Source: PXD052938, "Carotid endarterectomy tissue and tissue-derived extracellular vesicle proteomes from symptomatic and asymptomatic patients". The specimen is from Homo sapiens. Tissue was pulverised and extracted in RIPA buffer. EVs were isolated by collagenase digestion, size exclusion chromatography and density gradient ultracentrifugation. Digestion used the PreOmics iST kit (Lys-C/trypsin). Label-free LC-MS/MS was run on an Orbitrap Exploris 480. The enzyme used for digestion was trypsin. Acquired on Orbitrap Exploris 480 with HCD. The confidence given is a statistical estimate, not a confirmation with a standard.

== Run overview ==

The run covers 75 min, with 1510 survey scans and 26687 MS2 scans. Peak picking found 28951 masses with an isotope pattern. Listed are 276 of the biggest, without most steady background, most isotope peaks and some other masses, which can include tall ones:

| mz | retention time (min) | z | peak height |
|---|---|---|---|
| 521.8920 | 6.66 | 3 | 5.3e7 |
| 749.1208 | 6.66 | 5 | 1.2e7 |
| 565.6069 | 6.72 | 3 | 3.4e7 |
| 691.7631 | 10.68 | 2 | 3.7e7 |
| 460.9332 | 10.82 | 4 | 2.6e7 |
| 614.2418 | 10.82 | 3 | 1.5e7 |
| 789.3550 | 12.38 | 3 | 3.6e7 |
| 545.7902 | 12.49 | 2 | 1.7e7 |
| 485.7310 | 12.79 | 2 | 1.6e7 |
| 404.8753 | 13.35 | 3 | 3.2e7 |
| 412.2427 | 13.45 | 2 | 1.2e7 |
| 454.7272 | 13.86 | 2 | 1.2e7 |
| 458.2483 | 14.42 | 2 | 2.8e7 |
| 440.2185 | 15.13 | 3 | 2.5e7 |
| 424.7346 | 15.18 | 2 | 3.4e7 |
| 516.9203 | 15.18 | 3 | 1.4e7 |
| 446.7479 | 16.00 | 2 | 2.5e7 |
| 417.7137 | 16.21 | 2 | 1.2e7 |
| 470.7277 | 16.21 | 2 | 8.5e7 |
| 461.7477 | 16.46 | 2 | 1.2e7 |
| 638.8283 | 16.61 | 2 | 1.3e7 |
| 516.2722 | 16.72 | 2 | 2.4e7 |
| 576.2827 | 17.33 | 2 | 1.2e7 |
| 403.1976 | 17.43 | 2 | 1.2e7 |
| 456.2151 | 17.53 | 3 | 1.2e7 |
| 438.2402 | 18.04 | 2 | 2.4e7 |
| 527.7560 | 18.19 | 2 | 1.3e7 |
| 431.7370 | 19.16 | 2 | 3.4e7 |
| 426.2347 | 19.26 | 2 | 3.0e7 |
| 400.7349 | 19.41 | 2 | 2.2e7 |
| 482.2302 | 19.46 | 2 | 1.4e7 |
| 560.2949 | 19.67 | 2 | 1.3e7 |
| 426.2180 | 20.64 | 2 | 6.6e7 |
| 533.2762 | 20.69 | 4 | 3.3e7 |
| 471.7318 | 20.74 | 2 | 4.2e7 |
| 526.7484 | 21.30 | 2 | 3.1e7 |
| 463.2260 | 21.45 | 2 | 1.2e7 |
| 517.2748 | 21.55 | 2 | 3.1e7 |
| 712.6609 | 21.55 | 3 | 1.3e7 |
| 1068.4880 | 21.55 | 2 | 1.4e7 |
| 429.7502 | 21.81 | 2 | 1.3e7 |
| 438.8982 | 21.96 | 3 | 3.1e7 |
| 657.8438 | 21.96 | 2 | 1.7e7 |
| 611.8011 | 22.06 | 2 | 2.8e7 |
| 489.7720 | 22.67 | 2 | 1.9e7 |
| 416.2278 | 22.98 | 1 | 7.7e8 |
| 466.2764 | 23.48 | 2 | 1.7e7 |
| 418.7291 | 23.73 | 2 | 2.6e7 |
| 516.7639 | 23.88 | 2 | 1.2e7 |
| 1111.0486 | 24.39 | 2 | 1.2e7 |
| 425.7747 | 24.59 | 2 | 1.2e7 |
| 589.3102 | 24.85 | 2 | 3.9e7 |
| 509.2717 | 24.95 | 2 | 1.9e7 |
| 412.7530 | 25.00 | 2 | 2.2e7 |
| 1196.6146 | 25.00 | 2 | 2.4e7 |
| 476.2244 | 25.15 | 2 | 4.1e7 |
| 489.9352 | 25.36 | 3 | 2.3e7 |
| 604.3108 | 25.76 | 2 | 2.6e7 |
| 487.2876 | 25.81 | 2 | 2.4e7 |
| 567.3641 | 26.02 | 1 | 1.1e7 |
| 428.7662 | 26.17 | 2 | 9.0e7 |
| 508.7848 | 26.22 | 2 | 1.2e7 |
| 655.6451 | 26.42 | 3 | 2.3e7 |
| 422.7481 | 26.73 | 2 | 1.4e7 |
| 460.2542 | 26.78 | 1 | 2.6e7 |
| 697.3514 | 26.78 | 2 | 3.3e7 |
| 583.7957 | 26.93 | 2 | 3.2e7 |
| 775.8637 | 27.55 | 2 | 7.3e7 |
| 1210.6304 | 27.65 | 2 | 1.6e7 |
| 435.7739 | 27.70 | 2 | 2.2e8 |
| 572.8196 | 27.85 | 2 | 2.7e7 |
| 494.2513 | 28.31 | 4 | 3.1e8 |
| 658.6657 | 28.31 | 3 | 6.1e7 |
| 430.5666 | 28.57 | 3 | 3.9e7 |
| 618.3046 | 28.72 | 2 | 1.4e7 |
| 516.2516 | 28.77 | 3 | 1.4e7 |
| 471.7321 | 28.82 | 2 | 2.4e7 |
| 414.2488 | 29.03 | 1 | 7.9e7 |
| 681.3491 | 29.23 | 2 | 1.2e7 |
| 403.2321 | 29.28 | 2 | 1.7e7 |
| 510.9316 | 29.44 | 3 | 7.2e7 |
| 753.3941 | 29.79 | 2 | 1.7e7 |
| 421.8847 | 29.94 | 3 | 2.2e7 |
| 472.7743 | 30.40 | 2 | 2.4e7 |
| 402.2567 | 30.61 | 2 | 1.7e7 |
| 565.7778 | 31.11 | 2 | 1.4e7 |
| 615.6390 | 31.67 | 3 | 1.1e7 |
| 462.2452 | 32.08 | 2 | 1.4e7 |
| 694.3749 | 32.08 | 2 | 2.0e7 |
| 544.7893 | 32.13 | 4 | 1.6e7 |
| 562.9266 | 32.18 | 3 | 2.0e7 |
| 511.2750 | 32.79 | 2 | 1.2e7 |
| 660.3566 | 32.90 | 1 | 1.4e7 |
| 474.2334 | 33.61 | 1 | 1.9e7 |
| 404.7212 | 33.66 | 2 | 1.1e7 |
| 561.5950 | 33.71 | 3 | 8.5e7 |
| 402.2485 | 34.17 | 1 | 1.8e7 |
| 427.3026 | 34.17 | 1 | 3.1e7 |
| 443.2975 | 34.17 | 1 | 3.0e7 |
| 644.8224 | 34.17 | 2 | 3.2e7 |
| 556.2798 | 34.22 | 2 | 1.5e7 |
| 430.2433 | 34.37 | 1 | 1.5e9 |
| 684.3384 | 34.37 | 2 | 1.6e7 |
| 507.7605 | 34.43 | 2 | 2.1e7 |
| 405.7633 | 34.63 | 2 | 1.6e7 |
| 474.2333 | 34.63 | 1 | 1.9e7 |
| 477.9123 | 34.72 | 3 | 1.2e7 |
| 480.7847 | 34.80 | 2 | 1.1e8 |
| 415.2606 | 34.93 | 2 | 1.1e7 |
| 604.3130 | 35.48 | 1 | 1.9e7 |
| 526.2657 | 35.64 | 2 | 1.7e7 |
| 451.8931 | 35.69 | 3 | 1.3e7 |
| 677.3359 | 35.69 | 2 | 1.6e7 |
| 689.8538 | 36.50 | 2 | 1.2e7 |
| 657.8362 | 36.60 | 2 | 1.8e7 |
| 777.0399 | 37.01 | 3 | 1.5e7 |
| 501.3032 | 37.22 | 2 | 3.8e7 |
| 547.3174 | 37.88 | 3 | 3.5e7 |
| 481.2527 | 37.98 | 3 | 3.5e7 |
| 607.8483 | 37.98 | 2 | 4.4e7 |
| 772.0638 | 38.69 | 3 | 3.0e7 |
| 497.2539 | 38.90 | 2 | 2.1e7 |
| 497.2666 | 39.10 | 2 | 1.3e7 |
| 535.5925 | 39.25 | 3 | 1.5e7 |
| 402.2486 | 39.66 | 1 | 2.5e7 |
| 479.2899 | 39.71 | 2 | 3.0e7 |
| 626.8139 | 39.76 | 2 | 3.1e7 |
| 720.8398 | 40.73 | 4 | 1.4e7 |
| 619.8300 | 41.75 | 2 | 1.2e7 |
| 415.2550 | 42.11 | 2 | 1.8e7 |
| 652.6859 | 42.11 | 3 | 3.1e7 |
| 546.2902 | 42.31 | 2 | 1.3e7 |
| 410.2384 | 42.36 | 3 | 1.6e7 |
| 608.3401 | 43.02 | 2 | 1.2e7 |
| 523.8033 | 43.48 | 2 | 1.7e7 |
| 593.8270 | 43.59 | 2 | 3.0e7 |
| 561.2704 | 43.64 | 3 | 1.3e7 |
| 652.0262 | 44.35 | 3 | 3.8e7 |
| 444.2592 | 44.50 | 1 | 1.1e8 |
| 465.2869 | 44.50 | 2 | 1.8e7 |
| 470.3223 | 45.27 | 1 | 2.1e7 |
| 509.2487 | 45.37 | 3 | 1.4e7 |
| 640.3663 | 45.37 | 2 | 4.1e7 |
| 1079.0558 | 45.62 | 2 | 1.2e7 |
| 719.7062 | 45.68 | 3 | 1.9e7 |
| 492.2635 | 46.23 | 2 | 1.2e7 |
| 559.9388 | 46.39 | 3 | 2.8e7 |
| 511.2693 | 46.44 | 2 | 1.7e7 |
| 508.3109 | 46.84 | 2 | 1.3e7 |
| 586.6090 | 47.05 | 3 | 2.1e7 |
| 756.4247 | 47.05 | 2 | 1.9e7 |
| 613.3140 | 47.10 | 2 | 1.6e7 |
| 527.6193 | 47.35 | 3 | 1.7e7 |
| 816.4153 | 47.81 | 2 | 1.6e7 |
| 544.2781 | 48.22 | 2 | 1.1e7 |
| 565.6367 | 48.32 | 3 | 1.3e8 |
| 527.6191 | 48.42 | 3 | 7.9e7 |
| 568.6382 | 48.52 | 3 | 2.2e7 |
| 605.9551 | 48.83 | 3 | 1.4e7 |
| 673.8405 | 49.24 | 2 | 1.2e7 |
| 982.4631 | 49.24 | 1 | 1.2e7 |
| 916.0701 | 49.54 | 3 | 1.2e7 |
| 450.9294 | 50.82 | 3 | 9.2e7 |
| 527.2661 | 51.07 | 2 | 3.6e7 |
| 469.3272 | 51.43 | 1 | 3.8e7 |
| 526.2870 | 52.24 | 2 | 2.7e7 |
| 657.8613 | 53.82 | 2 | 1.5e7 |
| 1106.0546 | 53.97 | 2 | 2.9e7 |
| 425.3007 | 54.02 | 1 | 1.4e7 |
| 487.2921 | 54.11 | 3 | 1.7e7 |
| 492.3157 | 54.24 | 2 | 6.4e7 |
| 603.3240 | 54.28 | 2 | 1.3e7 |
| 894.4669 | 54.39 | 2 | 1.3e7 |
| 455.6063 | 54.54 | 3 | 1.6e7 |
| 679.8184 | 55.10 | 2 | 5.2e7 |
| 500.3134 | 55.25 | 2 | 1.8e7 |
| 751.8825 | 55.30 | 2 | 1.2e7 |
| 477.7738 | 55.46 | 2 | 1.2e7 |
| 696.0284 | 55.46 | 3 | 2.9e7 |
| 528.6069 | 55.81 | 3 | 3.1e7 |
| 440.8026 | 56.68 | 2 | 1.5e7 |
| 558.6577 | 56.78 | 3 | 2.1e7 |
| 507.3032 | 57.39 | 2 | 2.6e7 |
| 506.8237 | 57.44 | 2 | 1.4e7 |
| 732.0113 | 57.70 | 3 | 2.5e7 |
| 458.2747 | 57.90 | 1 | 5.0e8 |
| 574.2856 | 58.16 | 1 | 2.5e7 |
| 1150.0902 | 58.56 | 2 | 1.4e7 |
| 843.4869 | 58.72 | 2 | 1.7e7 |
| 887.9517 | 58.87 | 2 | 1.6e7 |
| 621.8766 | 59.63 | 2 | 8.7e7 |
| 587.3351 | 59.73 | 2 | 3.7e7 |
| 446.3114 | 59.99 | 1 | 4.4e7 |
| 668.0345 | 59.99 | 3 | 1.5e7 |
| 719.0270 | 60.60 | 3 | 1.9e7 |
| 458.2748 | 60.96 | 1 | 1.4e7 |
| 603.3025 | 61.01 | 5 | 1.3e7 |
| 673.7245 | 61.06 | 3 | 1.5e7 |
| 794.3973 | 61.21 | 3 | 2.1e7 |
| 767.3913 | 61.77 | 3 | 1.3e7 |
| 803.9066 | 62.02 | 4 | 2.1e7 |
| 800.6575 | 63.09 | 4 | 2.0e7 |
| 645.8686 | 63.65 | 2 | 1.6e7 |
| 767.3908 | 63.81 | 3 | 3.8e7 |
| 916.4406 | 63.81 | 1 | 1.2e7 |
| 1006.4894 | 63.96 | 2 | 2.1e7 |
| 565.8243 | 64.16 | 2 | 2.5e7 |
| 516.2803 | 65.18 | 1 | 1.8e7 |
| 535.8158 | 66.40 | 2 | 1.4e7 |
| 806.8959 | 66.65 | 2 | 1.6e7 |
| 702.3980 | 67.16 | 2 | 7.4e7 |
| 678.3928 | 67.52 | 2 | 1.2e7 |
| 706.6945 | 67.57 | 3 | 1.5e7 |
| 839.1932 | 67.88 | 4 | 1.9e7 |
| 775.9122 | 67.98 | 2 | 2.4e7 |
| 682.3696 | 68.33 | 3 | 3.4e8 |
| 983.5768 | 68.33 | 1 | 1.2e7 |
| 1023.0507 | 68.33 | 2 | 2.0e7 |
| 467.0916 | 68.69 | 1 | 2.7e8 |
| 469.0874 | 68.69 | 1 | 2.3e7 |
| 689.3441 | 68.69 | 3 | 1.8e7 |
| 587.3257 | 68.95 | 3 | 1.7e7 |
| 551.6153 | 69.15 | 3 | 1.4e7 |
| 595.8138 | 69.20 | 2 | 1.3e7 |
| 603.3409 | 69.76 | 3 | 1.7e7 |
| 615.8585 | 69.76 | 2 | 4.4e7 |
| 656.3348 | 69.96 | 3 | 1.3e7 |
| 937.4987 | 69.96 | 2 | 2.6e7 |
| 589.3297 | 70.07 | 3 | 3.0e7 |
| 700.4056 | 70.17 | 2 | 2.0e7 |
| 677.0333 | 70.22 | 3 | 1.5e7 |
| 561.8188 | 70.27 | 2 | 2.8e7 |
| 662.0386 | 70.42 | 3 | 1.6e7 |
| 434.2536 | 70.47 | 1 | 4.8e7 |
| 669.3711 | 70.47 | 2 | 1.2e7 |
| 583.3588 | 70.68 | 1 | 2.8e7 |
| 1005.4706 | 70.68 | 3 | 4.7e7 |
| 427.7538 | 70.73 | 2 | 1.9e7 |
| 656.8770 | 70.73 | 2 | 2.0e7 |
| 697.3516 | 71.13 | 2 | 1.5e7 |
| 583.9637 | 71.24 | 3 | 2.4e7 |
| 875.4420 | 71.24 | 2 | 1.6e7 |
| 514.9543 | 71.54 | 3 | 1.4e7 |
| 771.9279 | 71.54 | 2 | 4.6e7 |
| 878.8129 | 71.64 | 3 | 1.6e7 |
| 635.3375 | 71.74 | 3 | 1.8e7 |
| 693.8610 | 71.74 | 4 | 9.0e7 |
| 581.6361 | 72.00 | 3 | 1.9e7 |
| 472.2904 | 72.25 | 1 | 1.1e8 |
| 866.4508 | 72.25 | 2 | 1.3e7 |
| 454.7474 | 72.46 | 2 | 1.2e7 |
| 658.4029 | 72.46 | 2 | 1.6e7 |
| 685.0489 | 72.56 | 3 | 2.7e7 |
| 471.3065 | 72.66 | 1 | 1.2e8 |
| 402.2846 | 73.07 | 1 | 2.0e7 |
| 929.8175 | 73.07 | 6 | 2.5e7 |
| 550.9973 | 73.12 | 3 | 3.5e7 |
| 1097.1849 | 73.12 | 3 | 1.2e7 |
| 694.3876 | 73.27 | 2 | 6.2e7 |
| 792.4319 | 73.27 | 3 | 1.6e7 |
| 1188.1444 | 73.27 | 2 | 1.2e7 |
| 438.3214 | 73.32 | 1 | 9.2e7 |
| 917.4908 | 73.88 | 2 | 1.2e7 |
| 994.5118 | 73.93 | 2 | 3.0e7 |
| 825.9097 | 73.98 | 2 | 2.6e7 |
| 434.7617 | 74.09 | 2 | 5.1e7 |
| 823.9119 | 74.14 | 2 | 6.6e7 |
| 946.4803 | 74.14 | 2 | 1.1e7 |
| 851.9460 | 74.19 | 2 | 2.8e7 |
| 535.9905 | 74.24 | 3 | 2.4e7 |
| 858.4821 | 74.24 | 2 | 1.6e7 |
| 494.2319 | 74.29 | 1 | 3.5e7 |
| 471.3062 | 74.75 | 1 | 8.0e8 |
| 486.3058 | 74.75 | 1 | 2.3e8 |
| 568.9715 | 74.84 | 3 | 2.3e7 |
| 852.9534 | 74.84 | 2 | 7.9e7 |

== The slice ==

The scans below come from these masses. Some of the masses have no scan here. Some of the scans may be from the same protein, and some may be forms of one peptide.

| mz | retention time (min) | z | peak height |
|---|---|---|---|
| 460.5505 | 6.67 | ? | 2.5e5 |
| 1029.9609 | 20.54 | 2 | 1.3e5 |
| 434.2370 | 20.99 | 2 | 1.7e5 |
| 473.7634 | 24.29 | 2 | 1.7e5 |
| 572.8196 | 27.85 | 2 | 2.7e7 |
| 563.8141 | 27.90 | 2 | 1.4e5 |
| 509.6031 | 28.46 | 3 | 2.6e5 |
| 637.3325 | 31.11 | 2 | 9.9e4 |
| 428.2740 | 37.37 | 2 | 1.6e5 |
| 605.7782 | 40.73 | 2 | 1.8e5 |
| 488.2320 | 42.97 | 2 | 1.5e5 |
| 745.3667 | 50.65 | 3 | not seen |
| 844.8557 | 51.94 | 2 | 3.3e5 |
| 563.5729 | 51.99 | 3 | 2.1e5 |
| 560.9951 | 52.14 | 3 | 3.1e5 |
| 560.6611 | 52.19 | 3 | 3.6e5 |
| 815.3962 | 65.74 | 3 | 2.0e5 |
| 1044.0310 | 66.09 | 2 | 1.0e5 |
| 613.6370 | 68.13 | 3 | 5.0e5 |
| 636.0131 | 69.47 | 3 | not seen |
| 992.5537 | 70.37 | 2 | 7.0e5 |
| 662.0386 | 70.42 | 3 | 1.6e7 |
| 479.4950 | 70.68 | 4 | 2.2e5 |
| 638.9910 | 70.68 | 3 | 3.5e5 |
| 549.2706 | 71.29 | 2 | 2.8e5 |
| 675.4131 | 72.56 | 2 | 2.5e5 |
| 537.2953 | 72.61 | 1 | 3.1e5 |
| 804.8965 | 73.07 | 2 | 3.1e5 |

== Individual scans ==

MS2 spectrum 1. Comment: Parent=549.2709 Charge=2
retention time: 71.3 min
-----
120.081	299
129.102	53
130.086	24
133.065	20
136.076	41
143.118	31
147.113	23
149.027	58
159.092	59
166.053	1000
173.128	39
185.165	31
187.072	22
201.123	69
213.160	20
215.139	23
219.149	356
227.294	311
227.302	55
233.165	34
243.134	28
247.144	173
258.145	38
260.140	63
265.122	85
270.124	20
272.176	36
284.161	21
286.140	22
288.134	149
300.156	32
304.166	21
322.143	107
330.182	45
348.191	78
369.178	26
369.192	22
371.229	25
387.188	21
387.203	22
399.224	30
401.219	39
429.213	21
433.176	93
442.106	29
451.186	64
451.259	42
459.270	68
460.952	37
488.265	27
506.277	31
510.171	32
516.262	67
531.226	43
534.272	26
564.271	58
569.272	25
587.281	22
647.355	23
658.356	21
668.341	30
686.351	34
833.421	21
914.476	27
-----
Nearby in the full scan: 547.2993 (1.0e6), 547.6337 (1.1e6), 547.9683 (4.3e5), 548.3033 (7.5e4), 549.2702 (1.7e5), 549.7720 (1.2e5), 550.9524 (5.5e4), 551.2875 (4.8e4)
Interpreted peaks:
166.053	y1
219.149	a2
120.081	imm. F
247.144	b2
288.134	int TW
322.143	y3
433.176	y4-H2O
265.122	y2
348.191	b3
201.123	y2-CH4SO
516.262	b4-H2O
451.186	y4
260.140	int TW-CO
159.092	imm. W
564.271	y5
330.182	b3-H2O
401.219	int TWI
258.145	y3-CH4SO
686.351	y6-CH4SO
300.156	int IEG
506.277	a4
399.224	int IEGV
243.134	int IE
914.476	b8-H2O
534.272	b4
215.139	int IE-CO
647.355	b5
387.203	int VTW
286.140	int EGV
369.192	int VTW-H2O
187.072	int EG
833.421	b7
387.188	y4-CH4SO
429.213	int WIE
270.124	int TW-H2O
Call: FVTWIEGVM(+15.99)
Match confidence: 0.99
From: Plasminogen (PLG, P00747)

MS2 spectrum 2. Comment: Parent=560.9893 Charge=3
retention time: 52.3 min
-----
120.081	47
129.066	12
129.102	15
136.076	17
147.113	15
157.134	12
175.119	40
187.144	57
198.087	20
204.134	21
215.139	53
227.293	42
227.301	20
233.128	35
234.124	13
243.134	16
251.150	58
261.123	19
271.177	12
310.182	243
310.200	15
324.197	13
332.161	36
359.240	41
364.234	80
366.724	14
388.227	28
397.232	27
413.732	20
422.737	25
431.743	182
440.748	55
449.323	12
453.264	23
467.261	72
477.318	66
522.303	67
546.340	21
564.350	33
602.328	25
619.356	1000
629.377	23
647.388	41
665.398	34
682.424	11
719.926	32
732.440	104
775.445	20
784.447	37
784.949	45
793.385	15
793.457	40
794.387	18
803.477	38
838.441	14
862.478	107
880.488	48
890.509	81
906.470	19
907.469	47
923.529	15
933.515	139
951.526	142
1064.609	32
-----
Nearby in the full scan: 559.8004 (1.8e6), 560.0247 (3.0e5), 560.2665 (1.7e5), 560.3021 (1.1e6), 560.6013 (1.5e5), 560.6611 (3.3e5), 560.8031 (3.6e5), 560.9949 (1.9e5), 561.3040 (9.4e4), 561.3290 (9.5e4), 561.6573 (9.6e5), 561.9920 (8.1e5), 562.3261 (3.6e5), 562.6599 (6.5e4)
Interpreted peaks:
215.139	a2
204.134	y2
243.134	b2
129.102	y1-H2O
147.113	y1
Call: IEEIRLEGN(+0.98)PIVLGK
Match confidence: 0.25
From: Mimecan (OGN, P20774), if the peptide is right

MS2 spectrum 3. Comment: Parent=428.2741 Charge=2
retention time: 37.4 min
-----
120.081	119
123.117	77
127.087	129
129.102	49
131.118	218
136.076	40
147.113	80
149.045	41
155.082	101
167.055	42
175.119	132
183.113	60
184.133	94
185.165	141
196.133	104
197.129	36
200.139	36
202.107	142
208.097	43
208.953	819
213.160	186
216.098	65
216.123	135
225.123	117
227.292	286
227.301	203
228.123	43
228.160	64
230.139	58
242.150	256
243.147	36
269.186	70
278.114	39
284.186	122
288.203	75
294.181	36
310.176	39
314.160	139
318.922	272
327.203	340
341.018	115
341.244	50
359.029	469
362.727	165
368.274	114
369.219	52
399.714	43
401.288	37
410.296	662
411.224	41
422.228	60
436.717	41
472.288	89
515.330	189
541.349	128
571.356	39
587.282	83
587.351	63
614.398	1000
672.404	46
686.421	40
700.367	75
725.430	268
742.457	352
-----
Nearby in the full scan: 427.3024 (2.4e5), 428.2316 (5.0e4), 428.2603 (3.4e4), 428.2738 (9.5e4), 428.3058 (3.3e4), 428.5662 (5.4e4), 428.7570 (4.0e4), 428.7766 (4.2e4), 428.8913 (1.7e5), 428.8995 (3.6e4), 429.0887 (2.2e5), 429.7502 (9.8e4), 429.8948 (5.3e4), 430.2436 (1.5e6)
Interpreted peaks:
614.398	y5
742.457	y6
327.203	int VNL
725.430	y6-NH3
242.150	b2
515.330	y4
175.119	y1
225.123	b2-NH3
288.203	y2
401.288	y3
Call: IQVNLLR
Match confidence: 0.99
From: Lactadherin (MFGE8, Q08431)

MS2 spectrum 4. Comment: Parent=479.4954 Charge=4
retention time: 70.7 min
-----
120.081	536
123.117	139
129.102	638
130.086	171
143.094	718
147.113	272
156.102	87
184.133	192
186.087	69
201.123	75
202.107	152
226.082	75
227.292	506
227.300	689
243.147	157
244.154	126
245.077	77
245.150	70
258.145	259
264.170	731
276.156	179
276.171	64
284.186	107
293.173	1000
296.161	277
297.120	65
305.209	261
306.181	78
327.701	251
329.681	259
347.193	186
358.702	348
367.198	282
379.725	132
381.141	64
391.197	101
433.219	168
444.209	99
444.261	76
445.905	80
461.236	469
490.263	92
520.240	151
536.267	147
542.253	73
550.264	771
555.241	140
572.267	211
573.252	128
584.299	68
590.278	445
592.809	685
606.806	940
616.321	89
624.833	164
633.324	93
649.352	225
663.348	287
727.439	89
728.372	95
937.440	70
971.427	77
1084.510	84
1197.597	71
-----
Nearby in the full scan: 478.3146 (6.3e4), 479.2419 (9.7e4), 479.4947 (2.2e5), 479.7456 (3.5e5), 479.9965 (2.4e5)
Interpreted peaks:
606.806	b9^2
550.264	b8^2
129.102	y1-H2O
120.081	imm. F
461.236	y4
590.278	y5
663.348	b10^2
147.113	y1
258.145	y2-H2O
572.267	y5-H2O
347.193	y3
276.156	y2
130.086	y1-NH3
433.219	int FRE
624.833	y10^2
520.240	b4
573.252	y5-NH3
391.197	b3
444.209	y4-NH3
616.321	y10-NH3^2
276.171	b2
Call: KFDEFFRELLENAEK
Match confidence: 0.99
From: Glypican-6 (GPC6, Q9Y625)

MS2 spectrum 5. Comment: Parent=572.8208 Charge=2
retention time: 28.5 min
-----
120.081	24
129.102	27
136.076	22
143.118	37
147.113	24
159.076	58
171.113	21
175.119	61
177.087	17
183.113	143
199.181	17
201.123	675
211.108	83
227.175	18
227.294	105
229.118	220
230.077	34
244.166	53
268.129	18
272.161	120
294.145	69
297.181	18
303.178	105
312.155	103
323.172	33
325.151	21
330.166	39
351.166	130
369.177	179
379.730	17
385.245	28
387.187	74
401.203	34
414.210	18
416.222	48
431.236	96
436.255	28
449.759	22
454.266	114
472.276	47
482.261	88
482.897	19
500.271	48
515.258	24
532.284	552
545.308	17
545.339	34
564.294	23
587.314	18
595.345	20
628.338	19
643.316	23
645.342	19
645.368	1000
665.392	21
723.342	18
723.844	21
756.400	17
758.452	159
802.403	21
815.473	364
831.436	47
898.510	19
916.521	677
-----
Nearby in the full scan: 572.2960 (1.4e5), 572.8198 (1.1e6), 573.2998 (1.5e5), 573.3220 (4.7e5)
Interpreted peaks:
645.368	y6
916.521	y9
201.123	a2
532.284	y5
815.473	y8
229.118	b2
369.177	b4-H2O
758.452	y7
272.161	int TGI
303.178	y3
312.155	b3-H2O
431.236	y4
482.261	b5-H2O
211.108	b2-H2O
387.187	b4
175.119	y1
159.076	int TG
500.271	b5
472.276	a5
330.166	b3
143.118	int GI-CO
385.245	int TGII
515.258	y5-NH3
449.759	y9-H2O^2
171.113	int GI
595.345	b6-H2O
628.338	y6-NH3
898.510	y9-H2O
414.210	y4-NH3
227.175	int II
379.730	y7^2
199.181	int II-CO
Call: EVTGIITQGAR
Match confidence: 0.99
From: Lactadherin (MFGE8, Q08431)

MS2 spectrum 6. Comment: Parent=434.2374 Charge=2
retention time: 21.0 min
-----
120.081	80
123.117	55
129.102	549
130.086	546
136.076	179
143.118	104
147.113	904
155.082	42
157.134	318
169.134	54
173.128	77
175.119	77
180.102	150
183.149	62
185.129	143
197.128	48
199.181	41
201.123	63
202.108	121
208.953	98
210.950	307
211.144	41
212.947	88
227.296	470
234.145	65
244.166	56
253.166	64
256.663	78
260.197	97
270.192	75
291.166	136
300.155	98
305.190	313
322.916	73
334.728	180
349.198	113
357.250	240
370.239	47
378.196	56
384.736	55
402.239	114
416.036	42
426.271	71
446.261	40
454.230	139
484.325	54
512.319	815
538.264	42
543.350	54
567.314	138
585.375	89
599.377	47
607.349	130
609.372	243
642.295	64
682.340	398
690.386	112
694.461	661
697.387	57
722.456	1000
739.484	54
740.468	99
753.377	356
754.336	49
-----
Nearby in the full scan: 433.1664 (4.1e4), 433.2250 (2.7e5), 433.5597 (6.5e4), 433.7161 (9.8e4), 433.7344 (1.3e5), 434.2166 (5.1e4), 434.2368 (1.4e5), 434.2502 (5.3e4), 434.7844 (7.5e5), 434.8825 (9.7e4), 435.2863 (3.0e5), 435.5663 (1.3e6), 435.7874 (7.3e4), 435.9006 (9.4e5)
Interpreted peaks:
147.113	y1
129.102	y1-H2O
130.086	y1-NH3
682.340	y6
753.377	y7
157.134	a2
136.076	imm. Y
185.129	b2
454.230	y4
567.314	y5
291.166	y3
300.155	b3
234.145	y2
Call: LADLYGSK at M+1
Match confidence: 0.90
From: Cadherin-11 (CDH11, P55287)
Apparently also in the isolation window: LRLEPLK (2+), giving y2 260.197, b2 270.192, y3 357.250, b4 512.319, y5 599.377, b5 609.372, b6 722.456

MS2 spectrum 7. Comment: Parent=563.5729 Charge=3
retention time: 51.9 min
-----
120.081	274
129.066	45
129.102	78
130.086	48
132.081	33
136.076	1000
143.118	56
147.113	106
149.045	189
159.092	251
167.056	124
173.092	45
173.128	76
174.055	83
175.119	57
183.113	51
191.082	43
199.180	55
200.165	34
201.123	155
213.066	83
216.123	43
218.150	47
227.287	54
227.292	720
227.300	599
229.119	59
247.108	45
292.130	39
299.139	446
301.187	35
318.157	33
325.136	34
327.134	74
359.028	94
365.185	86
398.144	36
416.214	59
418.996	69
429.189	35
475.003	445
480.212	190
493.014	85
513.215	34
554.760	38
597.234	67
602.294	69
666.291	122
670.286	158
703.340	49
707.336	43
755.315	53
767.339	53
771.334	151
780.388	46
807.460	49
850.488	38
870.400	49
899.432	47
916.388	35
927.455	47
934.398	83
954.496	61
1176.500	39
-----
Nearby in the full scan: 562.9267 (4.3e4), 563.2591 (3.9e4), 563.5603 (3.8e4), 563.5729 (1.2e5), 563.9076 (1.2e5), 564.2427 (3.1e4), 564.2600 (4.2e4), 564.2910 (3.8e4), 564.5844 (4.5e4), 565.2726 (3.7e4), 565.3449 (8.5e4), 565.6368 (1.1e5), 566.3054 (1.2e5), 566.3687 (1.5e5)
Interpreted peaks:
136.076	imm. Y
299.139	a2
159.092	imm. W
480.212	y4
670.286	y5
201.123	y2-NH3
771.334	y6
147.113	y1
365.185	y3
934.398	y7
129.102	y1-H2O
327.134	b2
416.214	y4-CH4SO
755.315	b6
870.400	y7-CH4SO
130.086	y1-NH3
218.150	y2
707.336	y6-CH4SO
1176.500	y10
916.388	y7-H2O
301.187	y3-CH4SO
429.189	int WGGQ
513.215	b3
Call: YYWGGQYTW(+3.99)DM(+15.99)AK
Match confidence: 0.85
From: Fibrinogen beta chain (FGB, P02675)

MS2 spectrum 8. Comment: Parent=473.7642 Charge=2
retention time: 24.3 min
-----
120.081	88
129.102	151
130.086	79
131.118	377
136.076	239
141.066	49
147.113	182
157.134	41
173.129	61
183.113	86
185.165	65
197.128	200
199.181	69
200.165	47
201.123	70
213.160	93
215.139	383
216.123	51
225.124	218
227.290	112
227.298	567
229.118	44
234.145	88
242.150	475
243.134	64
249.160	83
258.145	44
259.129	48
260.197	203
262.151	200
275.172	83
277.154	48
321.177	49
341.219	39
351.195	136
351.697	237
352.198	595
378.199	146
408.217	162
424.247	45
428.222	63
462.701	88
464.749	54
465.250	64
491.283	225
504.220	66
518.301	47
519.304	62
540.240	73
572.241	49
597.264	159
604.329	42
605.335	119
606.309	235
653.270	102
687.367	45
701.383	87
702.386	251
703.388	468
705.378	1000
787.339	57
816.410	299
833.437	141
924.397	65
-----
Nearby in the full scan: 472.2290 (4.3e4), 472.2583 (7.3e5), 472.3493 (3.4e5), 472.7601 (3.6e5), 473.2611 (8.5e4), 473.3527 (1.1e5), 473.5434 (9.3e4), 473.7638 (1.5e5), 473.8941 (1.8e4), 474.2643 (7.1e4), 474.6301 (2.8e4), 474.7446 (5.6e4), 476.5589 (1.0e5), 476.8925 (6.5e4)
Interpreted peaks:
705.378	y7
242.150	b2
816.410	y8-NH3
606.309	y6
491.283	y5
225.124	b2-NH3
147.113	y1
408.217	y8-H2O^2
129.102	y1-H2O
378.199	y4
833.437	y8
234.145	y2
130.086	y1-NH3
465.250	precursor-NH3^2
321.177	y3
687.367	y7-H2O
258.145	int LGS
341.219	b3
Call: LQVDLGSSK
Match confidence: 0.99
From: Lactadherin (MFGE8, Q08431)

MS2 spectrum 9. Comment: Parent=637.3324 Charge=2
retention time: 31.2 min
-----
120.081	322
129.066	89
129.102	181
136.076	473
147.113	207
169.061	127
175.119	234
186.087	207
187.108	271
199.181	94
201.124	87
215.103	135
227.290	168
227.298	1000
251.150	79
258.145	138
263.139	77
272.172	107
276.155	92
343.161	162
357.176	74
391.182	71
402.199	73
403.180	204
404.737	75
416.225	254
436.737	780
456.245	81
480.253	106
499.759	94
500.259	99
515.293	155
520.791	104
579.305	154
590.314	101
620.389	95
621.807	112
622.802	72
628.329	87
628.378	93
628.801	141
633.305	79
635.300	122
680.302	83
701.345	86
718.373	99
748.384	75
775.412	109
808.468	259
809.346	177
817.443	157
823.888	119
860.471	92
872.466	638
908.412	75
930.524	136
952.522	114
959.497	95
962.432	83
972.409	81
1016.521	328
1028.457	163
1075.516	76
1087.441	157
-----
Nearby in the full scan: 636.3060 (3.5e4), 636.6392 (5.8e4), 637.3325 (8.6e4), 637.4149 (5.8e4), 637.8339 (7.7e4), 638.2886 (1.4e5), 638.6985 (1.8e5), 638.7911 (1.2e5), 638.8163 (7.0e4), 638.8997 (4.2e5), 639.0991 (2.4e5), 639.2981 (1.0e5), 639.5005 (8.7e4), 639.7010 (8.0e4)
Interpreted peaks:
436.737	y8^2
872.466	y8
1016.521	y10
808.468	y8-CH4SO
416.225	y4
175.119	y1
515.293	y5
258.145	b3
952.522	y10-CH4SO
775.412	y7
272.172	y2
480.253	y9^2
500.259	y10-H2O^2+i
959.497	y9
499.759	y10-H2O^2
628.378	y6
628.329	precursor-H2O^2
404.737	y8-CH4SO^2
402.199	b5
Call: SGLGSPM(+15.99)IVGSPR
Match confidence: 0.98
From: Myeloid-associated differentiation marker (MYADM, Q96S97)

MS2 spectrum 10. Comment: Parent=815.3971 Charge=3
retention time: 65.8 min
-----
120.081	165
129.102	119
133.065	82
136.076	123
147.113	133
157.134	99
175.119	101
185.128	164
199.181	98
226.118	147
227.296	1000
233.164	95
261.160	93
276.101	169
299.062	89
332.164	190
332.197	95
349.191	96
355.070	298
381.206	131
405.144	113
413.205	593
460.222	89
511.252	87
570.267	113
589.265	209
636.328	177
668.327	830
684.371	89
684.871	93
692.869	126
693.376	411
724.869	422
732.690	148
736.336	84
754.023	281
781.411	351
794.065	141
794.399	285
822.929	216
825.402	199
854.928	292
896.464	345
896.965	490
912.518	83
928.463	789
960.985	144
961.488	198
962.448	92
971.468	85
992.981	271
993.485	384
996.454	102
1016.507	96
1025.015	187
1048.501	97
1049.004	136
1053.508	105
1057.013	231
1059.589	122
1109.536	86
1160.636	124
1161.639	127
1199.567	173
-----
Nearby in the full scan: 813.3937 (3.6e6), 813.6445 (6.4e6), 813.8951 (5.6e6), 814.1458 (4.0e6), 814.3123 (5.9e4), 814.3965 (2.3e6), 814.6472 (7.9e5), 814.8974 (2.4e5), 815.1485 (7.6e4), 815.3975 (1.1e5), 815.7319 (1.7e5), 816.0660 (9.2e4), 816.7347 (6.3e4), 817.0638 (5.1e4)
Interpreted peaks:
668.327	y12^2
928.463	y16^2
896.965	y16-CH4SO^2+i
724.869	y13^2
993.485	y17^2+i
781.411	y14^2
896.464	y16-CH4SO^2
854.928	y15^2
794.399	precursor-CH4SO^3+i
754.023	y19^3
992.981	y17^2
1057.013	y18^2
822.929	y15-CH4SO^2
589.265	b5
961.488	y17-CH4SO^2+i
332.164	b3
1025.015	y18-CH4SO^2
120.081	imm. F
185.128	b2
960.985	y17-CH4SO^2
794.065	precursor-CH4SO^3
1049.004	y18-NH3^2+i
405.144	int M(+15.99)QE
570.267	y10^2
996.454	b8
175.119	y1
157.134	a2
1048.501	y18-NH3^2
460.222	b4
1109.536	b9
736.336	b6
Call: LAM(+15.99)QEFM(+15.99)ILPVGAESFRDAMR
Match confidence: 0.99
From: Gamma-enolase (ENO2, P09104)

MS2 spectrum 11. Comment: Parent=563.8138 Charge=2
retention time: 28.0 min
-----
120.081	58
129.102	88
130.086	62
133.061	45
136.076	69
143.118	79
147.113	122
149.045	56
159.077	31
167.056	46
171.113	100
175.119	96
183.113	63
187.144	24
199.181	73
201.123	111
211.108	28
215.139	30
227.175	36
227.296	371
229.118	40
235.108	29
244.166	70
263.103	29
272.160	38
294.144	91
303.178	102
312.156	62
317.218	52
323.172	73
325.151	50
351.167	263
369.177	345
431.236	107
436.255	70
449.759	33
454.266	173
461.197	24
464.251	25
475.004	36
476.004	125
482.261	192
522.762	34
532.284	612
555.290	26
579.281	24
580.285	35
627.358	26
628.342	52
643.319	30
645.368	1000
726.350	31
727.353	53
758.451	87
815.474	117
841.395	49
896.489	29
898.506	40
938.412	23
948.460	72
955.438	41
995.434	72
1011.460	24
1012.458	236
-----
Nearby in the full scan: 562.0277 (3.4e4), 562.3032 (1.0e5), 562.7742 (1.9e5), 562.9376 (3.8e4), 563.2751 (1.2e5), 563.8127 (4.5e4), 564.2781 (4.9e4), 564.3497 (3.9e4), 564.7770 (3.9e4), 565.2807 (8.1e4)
Compared with scan 5, the neutral mass is about 18.01 Da lighter. Recurring here: that scan's b2, y1, y3, y4, y5, y6, y7 and y8. Moved by the same mass: that scan's b3 to 312.156, b4 to 369.177, b5 to 482.261, y9 to 898.506.
Interpreted peaks:
645.368	y6
532.284	y5
369.177	b4
351.167	b4-H2O
482.261	b5
454.266	a5
815.474	y8
201.123	a2
431.236	y4
303.178	y3
171.113	int GI
175.119	y1
294.144	b3-H2O
758.451	y7
143.118	int GI-CO
199.181	int II-CO
183.113	int VT(-18.01)
312.156	b3
628.342	y6-NH3
229.118	b2
898.506	y9
227.175	int II
449.759	y9^2
215.139	int IT
211.108	b2-H2O
627.358	y6-H2O
464.251	b5-H2O
187.144	int IT-CO
Call: EVT(-18.01)GIITQGAR
Match confidence: 0.90
From: Lactadherin (MFGE8, Q08431)

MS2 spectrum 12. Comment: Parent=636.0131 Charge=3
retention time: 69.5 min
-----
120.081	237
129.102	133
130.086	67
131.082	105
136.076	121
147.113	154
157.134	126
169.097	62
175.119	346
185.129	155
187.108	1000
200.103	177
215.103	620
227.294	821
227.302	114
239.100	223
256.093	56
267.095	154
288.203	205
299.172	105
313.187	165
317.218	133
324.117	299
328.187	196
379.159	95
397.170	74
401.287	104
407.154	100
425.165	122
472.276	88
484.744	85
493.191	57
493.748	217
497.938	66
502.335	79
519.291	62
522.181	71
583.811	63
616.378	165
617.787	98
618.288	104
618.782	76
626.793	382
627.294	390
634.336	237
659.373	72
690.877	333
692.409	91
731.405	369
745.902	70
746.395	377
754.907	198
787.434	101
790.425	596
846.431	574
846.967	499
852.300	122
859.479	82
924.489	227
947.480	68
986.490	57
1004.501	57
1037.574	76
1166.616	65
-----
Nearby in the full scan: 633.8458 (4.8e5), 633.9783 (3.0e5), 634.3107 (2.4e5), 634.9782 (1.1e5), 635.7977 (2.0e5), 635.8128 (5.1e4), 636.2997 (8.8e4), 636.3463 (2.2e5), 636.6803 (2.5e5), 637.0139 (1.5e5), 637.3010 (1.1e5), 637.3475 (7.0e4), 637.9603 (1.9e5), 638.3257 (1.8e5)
Interpreted peaks: nothing assigned
Call: none found
Several fragments fit a peptide of similar m/z: DVLAQITELHQNLDGLK (3+), giving y1 147.113, b2 215.103, y3 317.218, b3 328.187, y6 659.373, y7 787.434, y8 924.489, y9 1037.574, y10 1166.616

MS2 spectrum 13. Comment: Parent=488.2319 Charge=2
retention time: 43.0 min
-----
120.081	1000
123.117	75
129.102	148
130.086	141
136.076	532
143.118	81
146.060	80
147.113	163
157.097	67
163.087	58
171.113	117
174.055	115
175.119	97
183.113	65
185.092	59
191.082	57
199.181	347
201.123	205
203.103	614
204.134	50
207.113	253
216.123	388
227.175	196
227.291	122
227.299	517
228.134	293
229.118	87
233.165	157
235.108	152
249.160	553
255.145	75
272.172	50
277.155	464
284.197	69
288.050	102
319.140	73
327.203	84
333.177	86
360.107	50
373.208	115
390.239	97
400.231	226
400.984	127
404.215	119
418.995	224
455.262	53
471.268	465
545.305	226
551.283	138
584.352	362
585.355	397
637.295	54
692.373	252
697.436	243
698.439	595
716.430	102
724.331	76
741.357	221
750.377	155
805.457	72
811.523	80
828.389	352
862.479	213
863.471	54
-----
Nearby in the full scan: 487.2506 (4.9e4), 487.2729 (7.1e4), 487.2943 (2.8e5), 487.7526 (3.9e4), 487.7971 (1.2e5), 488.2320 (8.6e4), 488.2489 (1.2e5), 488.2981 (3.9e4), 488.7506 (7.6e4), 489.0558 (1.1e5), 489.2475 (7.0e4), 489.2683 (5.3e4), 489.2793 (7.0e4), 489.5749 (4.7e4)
Interpreted peaks:
120.081	imm. F
828.389	y7
207.113	a2
741.357	y6
147.113	y1
235.108	b2
129.102	y1-H2O
130.086	y1-NH3
551.283	y5
404.215	y4
333.177	y3
724.331	y6-NH3
Call: FSW(+3.99)FAGEK
Match confidence: 0.75
From: Glutathione S-transferase Mu 3 (GSTM3, P21266), if the peptide is right

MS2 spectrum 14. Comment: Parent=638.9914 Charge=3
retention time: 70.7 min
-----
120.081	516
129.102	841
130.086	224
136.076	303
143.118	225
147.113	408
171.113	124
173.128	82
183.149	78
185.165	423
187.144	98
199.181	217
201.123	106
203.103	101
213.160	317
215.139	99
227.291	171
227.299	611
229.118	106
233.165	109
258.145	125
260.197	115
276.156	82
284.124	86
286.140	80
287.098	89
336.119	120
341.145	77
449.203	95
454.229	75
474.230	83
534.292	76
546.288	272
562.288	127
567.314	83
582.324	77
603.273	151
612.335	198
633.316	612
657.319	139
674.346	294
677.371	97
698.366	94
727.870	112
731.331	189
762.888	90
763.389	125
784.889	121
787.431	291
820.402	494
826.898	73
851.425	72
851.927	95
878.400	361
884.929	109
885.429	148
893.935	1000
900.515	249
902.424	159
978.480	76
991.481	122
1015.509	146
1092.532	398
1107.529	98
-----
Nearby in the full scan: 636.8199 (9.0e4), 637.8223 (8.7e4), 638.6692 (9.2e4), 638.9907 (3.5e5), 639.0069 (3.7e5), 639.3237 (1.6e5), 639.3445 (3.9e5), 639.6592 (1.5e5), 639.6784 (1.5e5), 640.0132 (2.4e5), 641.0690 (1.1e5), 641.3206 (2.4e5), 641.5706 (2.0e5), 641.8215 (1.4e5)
Interpreted peaks:
893.935	y14^2
129.102	y1-H2O
633.316	precursor-NH3^3
120.081	imm. F
820.402	b13^2
147.113	y1
130.086	y1-NH3
885.429	y14-NH3^2
258.145	y2-H2O
763.389	y12^2+i
784.889	b12^2
727.870	b11^2
884.929	b14^2
698.366	y11^2
762.888	y12^2
276.156	y2
Call: KFDEFFRELLENAEK
Match confidence: 0.99
From: Glypican-6 (GPC6, Q9Y625)

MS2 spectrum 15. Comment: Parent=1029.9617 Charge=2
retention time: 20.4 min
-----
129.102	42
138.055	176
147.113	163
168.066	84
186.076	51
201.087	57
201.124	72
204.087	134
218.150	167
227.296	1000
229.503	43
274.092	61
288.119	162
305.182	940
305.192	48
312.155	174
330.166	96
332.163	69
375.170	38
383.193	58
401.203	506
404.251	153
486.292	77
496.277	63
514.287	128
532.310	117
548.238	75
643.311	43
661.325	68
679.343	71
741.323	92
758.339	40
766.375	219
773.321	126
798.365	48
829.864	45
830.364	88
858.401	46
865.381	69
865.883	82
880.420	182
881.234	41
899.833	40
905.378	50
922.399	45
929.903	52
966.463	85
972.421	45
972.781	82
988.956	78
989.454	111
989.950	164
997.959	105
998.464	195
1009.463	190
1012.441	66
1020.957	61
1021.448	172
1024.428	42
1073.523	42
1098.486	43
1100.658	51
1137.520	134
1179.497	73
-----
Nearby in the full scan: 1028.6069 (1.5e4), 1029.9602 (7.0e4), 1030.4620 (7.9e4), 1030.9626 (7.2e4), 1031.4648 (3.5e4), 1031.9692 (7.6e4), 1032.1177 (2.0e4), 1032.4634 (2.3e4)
Interpreted peaks:
305.182	y3
401.203	b4
766.375	y7
998.464	precursor-CH4SO^2+i
1009.463	y9
880.420	y8
312.155	b3-H2O
1021.448	precursor-NH3^2
218.150	y2
147.113	y1
288.119	int SEA
404.251	y4
1137.520	y10
514.287	b5
773.321	y13^2
532.310	y5
997.959	precursor-CH4SO^2
330.166	b3
741.323	y13-CH4SO^2
830.364	y14^2+i
865.883	y15^2+i
486.292	a5
1179.497	b10
201.124	b2
679.343	y6
865.381	y15^2
496.277	b5-H2O
1020.957	precursor-H2O^2
383.193	b4-H2O
201.087	int EA
929.903	y16^2
905.378	b8-NH3
922.399	b8
829.864	y14^2
1073.523	y10-CH4SO
129.102	y1-H2O
375.170	int M(+15.99)QV
Call: ISEAIM(+31.99)NMQENSM(+15.99)QVSAK
Match confidence: 0.55
Alternatives: ISEAIMNM(+31.99)QENSM(+15.99)QVSAK, 0.35
From: Glypican-6 (GPC6, Q9Y625)

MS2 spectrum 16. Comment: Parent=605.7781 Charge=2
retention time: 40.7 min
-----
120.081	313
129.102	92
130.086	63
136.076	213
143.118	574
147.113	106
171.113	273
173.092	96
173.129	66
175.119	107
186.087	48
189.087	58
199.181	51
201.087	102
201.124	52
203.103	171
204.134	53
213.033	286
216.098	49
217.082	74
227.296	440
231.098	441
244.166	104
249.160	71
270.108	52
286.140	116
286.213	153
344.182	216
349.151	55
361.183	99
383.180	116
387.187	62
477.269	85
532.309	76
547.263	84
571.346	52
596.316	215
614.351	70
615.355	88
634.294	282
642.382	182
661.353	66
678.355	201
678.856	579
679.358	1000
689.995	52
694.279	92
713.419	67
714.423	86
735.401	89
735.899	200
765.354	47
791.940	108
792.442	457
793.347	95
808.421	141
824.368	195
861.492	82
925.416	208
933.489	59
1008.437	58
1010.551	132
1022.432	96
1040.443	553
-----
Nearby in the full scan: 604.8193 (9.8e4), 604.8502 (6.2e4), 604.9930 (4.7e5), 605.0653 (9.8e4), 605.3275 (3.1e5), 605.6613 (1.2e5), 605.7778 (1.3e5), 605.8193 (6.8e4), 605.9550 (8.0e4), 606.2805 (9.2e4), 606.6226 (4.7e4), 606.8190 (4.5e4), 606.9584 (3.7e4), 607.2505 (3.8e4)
Interpreted peaks:
143.118	a2
1040.443	y8
634.294	y5
171.113	b2
925.416	y7
824.368	y6
286.140	b3
175.119	y1
361.183	y3
1022.432	y8-H2O
547.263	y4
387.187	b4
Call: AVDTW(+3.99)SWGER
Match confidence: 0.90
From: Galectin-3-binding protein (LGALS3BP, Q08380)

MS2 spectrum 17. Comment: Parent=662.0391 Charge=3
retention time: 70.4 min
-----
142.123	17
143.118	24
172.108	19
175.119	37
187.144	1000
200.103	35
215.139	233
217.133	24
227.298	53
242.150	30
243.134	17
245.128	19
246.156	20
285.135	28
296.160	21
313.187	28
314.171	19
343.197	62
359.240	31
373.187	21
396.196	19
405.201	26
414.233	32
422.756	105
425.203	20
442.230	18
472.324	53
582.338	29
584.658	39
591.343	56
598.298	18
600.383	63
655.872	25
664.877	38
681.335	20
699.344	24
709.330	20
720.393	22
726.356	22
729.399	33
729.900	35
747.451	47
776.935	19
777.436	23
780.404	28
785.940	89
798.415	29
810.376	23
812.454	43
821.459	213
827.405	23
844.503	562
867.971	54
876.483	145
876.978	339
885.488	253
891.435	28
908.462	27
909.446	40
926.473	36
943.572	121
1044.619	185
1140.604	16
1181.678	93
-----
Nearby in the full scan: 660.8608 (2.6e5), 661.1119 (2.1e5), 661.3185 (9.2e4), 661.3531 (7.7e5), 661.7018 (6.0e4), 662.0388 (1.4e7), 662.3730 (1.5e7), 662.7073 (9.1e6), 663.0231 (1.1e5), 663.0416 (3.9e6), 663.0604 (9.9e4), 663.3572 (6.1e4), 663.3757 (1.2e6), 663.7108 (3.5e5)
Interpreted peaks:
187.144	a2
844.503	y7
876.978	y15-NH3^2
885.488	y15^2
215.139	b2
821.459	y14^2
1044.619	y9
876.483	y15-H2O^2
943.572	y8
422.756	y7^2
1181.678	y10
785.940	y13^2
600.383	y5
343.197	b3
591.343	y10^2
472.324	y4
747.451	y6
812.454	y14-H2O^2
664.877	y11^2
175.119	y1
729.900	y12^2+i
200.103	int QA
729.399	y12^2
414.233	b4
359.240	y3
242.150	int LQ
582.338	y10-H2O^2
285.135	int FH
313.187	int LQA
655.872	y11-H2O^2
217.133	int PF-CO
777.436	y13-H2O^2+i
720.393	y12-H2O^2
373.187	int PFQ
296.160	int ALE-H2O
246.156	y2
776.935	y13-H2O^2
172.108	int QA-CO
314.171	int ALE
245.128	int PF
442.230	int QALE
243.134	int LE
1140.604	b10
Call: TLQALEFHTVPFQLLAR
Match confidence: 0.99
From: Galectin-3-binding protein (LGALS3BP, Q08380)

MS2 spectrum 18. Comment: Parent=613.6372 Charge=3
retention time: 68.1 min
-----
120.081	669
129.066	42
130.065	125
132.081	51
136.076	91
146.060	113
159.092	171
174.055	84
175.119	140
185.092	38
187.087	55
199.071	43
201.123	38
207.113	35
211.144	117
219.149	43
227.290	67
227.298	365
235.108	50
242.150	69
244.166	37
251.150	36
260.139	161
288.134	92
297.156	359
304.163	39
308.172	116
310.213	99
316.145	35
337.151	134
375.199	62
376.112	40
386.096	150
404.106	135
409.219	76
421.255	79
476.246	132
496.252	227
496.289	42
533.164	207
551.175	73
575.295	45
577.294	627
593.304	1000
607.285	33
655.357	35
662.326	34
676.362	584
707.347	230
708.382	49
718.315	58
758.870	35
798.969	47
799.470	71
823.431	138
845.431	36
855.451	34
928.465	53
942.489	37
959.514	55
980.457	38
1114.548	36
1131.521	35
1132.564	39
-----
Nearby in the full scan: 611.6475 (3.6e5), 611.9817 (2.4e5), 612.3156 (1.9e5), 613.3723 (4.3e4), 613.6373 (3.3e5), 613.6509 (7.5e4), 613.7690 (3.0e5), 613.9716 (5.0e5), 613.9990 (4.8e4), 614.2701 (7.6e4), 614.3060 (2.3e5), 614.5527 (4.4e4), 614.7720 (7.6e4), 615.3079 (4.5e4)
Interpreted peaks: nothing assigned
Call: unassigned

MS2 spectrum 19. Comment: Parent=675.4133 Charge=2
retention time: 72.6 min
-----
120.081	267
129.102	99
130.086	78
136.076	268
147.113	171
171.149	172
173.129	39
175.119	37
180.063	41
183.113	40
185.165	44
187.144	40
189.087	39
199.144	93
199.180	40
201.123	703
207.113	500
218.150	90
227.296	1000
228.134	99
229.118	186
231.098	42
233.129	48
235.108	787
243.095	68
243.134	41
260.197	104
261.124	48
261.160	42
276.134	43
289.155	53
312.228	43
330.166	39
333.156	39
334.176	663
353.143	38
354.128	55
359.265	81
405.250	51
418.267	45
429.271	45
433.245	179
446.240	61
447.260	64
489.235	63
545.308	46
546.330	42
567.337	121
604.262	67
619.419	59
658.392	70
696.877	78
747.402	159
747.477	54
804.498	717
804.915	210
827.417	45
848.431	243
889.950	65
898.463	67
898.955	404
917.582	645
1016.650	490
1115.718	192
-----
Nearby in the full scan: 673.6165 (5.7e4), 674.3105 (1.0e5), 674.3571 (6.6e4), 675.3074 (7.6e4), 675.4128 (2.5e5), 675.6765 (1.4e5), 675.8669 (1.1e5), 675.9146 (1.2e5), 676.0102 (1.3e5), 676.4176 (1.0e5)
Interpreted peaks:
235.108	b2
804.498	y7
334.176	b3
917.582	y8
207.113	a2
1016.650	y9
136.076	imm. Y
120.081	imm. F
1115.718	y10
433.245	b4
171.149	int VV-CO
147.113	y1
260.197	y2
129.102	y1-H2O
199.144	int VV
359.265	y3
130.086	y1-NH3
446.240	int LGQF
619.419	y5
747.477	y6
405.250	a4
312.228	int VVL
276.134	int QF
546.330	b5
261.160	int FL
333.156	int GQF
Call: AYVVLGQFLVLK
Match confidence: 0.99
From: Barrier-to-autointegration factor (BANF1, O75531)

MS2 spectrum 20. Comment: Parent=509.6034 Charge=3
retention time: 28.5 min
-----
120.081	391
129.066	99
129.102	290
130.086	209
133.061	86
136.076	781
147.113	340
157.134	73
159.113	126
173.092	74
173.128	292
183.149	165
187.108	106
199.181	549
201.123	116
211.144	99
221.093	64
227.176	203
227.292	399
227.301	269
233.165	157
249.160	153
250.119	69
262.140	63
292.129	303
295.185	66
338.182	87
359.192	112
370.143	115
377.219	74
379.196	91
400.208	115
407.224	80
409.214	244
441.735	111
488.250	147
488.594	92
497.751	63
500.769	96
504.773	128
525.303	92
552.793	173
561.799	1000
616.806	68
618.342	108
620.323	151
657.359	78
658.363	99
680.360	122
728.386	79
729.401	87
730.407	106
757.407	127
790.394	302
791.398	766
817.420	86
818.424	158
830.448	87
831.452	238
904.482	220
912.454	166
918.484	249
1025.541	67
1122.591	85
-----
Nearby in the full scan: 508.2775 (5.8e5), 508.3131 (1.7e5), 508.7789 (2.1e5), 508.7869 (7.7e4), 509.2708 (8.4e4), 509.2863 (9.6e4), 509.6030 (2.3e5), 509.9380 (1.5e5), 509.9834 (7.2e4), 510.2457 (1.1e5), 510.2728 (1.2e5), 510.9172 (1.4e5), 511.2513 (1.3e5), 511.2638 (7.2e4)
Interpreted peaks:
561.799	y9^2
136.076	imm. Y
147.113	y1
292.129	b3
129.102	y1-H2O
130.086	y1-NH3
552.793	y9-H2O^2
912.454	y7
618.342	y10^2
129.066	b2
1122.591	y9
728.386	y12^2
1025.541	y8
Call: AGYIPIDEDRLHK
Match confidence: 0.99
From: Beta-sarcoglycan (SGCB, Q16585)

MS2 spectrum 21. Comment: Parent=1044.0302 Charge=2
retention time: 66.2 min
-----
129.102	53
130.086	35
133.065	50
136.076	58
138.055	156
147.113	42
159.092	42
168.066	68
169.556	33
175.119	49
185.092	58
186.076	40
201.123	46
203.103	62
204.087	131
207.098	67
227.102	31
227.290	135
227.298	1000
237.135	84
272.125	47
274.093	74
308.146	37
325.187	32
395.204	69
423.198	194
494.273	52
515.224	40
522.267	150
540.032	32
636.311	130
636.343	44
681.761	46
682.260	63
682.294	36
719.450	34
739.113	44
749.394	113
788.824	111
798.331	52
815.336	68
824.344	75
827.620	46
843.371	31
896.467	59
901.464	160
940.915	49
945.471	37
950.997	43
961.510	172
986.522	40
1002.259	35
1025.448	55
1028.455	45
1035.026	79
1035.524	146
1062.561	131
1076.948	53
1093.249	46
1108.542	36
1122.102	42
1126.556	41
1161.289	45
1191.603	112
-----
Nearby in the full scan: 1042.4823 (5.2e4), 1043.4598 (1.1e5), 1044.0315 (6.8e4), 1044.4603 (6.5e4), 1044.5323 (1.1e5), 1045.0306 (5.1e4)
Interpreted peaks:
423.198	b4
961.510	y8
901.464	y15^2
522.267	b5
1035.524	precursor-NH3^2
1062.561	y9
636.311	b6
749.394	b7
1191.603	y10
1035.026	precursor-H2O^2
395.204	a4
896.467	b8
136.076	imm. Y
494.273	a5
175.119	y1
636.343	y5
950.997	y16^2
1126.556	b10
986.522	y17^2
1108.542	b10-H2O
Call: N(+0.98)AVHVNLFETPVEAQYVR
Match confidence: 0.99
From: Lactadherin (MFGE8, Q08431)

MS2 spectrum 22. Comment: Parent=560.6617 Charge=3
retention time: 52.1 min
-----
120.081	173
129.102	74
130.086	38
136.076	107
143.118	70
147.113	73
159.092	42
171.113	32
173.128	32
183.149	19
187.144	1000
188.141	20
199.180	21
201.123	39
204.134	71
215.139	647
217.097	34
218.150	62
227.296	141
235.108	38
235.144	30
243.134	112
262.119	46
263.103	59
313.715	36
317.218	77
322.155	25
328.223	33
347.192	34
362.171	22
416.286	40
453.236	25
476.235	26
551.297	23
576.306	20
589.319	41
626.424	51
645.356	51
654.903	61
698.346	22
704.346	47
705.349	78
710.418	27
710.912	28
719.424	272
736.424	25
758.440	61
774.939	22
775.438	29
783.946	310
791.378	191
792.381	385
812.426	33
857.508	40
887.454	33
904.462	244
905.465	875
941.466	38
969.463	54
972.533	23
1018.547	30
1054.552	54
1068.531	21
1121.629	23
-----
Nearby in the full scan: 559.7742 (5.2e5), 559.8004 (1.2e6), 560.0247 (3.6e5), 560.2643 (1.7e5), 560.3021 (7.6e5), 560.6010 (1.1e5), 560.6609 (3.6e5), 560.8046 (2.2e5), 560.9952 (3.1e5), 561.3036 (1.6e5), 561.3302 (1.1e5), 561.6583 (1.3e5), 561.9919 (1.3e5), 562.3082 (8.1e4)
Interpreted peaks:
215.139	a2
783.946	y14^2
719.424	y13^2
243.134	b2
317.218	y3
129.102	y1-H2O
147.113	y1
204.134	y2
654.903	y12^2
1054.552	b9
626.424	y6
416.286	y4
130.086	y1-NH3
313.715	y6^2
775.438	y14-NH3^2
710.912	y13-NH3^2
710.418	y13-H2O^2
774.939	y14-H2O^2
576.306	b10^2
Call: IEEIRLEGNPIVLGK
Match confidence: 0.99
From: Mimecan (OGN, P20774)

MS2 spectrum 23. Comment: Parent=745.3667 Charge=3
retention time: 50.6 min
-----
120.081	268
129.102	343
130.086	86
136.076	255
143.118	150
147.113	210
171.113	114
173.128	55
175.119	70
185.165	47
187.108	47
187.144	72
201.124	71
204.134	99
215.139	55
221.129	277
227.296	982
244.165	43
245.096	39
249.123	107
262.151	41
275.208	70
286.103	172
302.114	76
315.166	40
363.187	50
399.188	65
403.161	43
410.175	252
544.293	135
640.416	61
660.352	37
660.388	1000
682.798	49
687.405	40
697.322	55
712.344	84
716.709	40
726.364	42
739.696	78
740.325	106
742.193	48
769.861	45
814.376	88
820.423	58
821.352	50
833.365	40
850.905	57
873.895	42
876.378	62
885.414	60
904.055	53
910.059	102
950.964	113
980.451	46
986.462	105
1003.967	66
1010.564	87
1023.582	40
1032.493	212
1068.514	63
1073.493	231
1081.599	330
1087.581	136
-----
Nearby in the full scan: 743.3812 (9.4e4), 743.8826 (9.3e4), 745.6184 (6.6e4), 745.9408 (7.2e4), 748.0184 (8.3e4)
Interpreted peaks:
129.102	y1-H2O
120.081	imm. F
136.076	imm. Y
410.175	int FDF
1032.493	y17^2
147.113	y1
143.118	a2
171.113	b2
950.964	y16^2
130.086	y1-NH3
712.344	y18^3
739.696	precursor-NH3^3
275.208	y2
850.905	y14^2
682.798	b12-NH3^2
980.451	b17^2
873.895	b15^2
Call: VAYSLN(+0.98)GHEFDFIHDVNKK
Match confidence: 0.65
Alternatives: VAYSLNGHEFDFIHDVN(+0.98)KK, 0.05
From: Lactadherin (MFGE8, Q08431), if the peptide is right

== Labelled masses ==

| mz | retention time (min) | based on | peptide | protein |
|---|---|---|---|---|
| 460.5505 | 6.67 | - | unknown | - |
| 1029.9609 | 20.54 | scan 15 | ISEAIM(+31.99)NMQENSM(+15.99)QVSAK (site uncertain) | GPC6 |
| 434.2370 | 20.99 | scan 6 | LADLYGSK at M+1 | CDH11 |
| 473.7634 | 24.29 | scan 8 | LQVDLGSSK | MFGE8 |
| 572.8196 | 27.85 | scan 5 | EVTGIITQGAR | MFGE8 |
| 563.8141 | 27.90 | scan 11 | EVT(-18.01)GIITQGAR | MFGE8 |
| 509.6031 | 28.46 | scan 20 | AGYIPIDEDRLHK | SGCB |
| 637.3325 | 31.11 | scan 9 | SGLGSPM(+15.99)IVGSPR | MYADM |
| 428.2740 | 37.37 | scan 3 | IQVNLLR | MFGE8 |
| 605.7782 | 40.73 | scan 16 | AVDTW(+3.99)SWGER | LGALS3BP |
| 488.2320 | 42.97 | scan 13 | FSW(+3.99)FAGEK (uncertain) | GSTM3, if the peptide is right |
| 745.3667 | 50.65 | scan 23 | VAYSLN(+0.98)GHEFDFIHDVNKK (uncertain) | MFGE8, if the peptide is right |
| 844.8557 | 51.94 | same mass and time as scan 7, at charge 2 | YYWGGQYTW(+3.99)DM(+15.99)AK | FGB |
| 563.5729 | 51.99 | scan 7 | YYWGGQYTW(+3.99)DM(+15.99)AK | FGB |
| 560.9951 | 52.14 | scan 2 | IEEIRLEGN(+0.98)PIVLGK (only a guess) | OGN, if the peptide is right |
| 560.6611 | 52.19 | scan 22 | IEEIRLEGNPIVLGK | OGN |
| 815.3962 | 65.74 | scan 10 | LAM(+15.99)QEFM(+15.99)ILPVGAESFRDAMR | ENO2 |
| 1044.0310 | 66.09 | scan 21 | N(+0.98)AVHVNLFETPVEAQYVR | MFGE8 |
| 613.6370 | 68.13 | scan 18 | unknown | - |
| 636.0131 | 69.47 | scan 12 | unknown | - |
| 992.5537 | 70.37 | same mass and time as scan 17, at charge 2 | TLQALEFHTVPFQLLAR | LGALS3BP |
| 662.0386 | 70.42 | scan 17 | TLQALEFHTVPFQLLAR | LGALS3BP |
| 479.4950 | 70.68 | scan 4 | KFDEFFRELLENAEK | GPC6 |
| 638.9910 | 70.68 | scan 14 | KFDEFFRELLENAEK | GPC6 |
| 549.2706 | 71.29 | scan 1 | FVTWIEGVM(+15.99) | PLG |
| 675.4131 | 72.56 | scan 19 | AYVVLGQFLVLK | BANF1 |
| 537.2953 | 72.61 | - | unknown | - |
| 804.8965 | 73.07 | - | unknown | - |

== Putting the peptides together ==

- Scans 3, 5, 8, 11 and 21: 4 peptides of Lactadherin (MFGE8, Q08431). These scans cover residues 128-134, 189-206 and 289-308 of its 387 residues. Scan 23 may belong here too.
- Scans 4, 14 and 15: 2 peptides of Glypican-6 (GPC6, Q9Y625). These scans cover residues 104-118 and 319-336 of its 555 residues.
- Scans 16 and 17: 2 peptides of Galectin-3-binding protein (LGALS3BP, Q08380). These scans cover residues 324-333 and 377-393 of its 585 residues.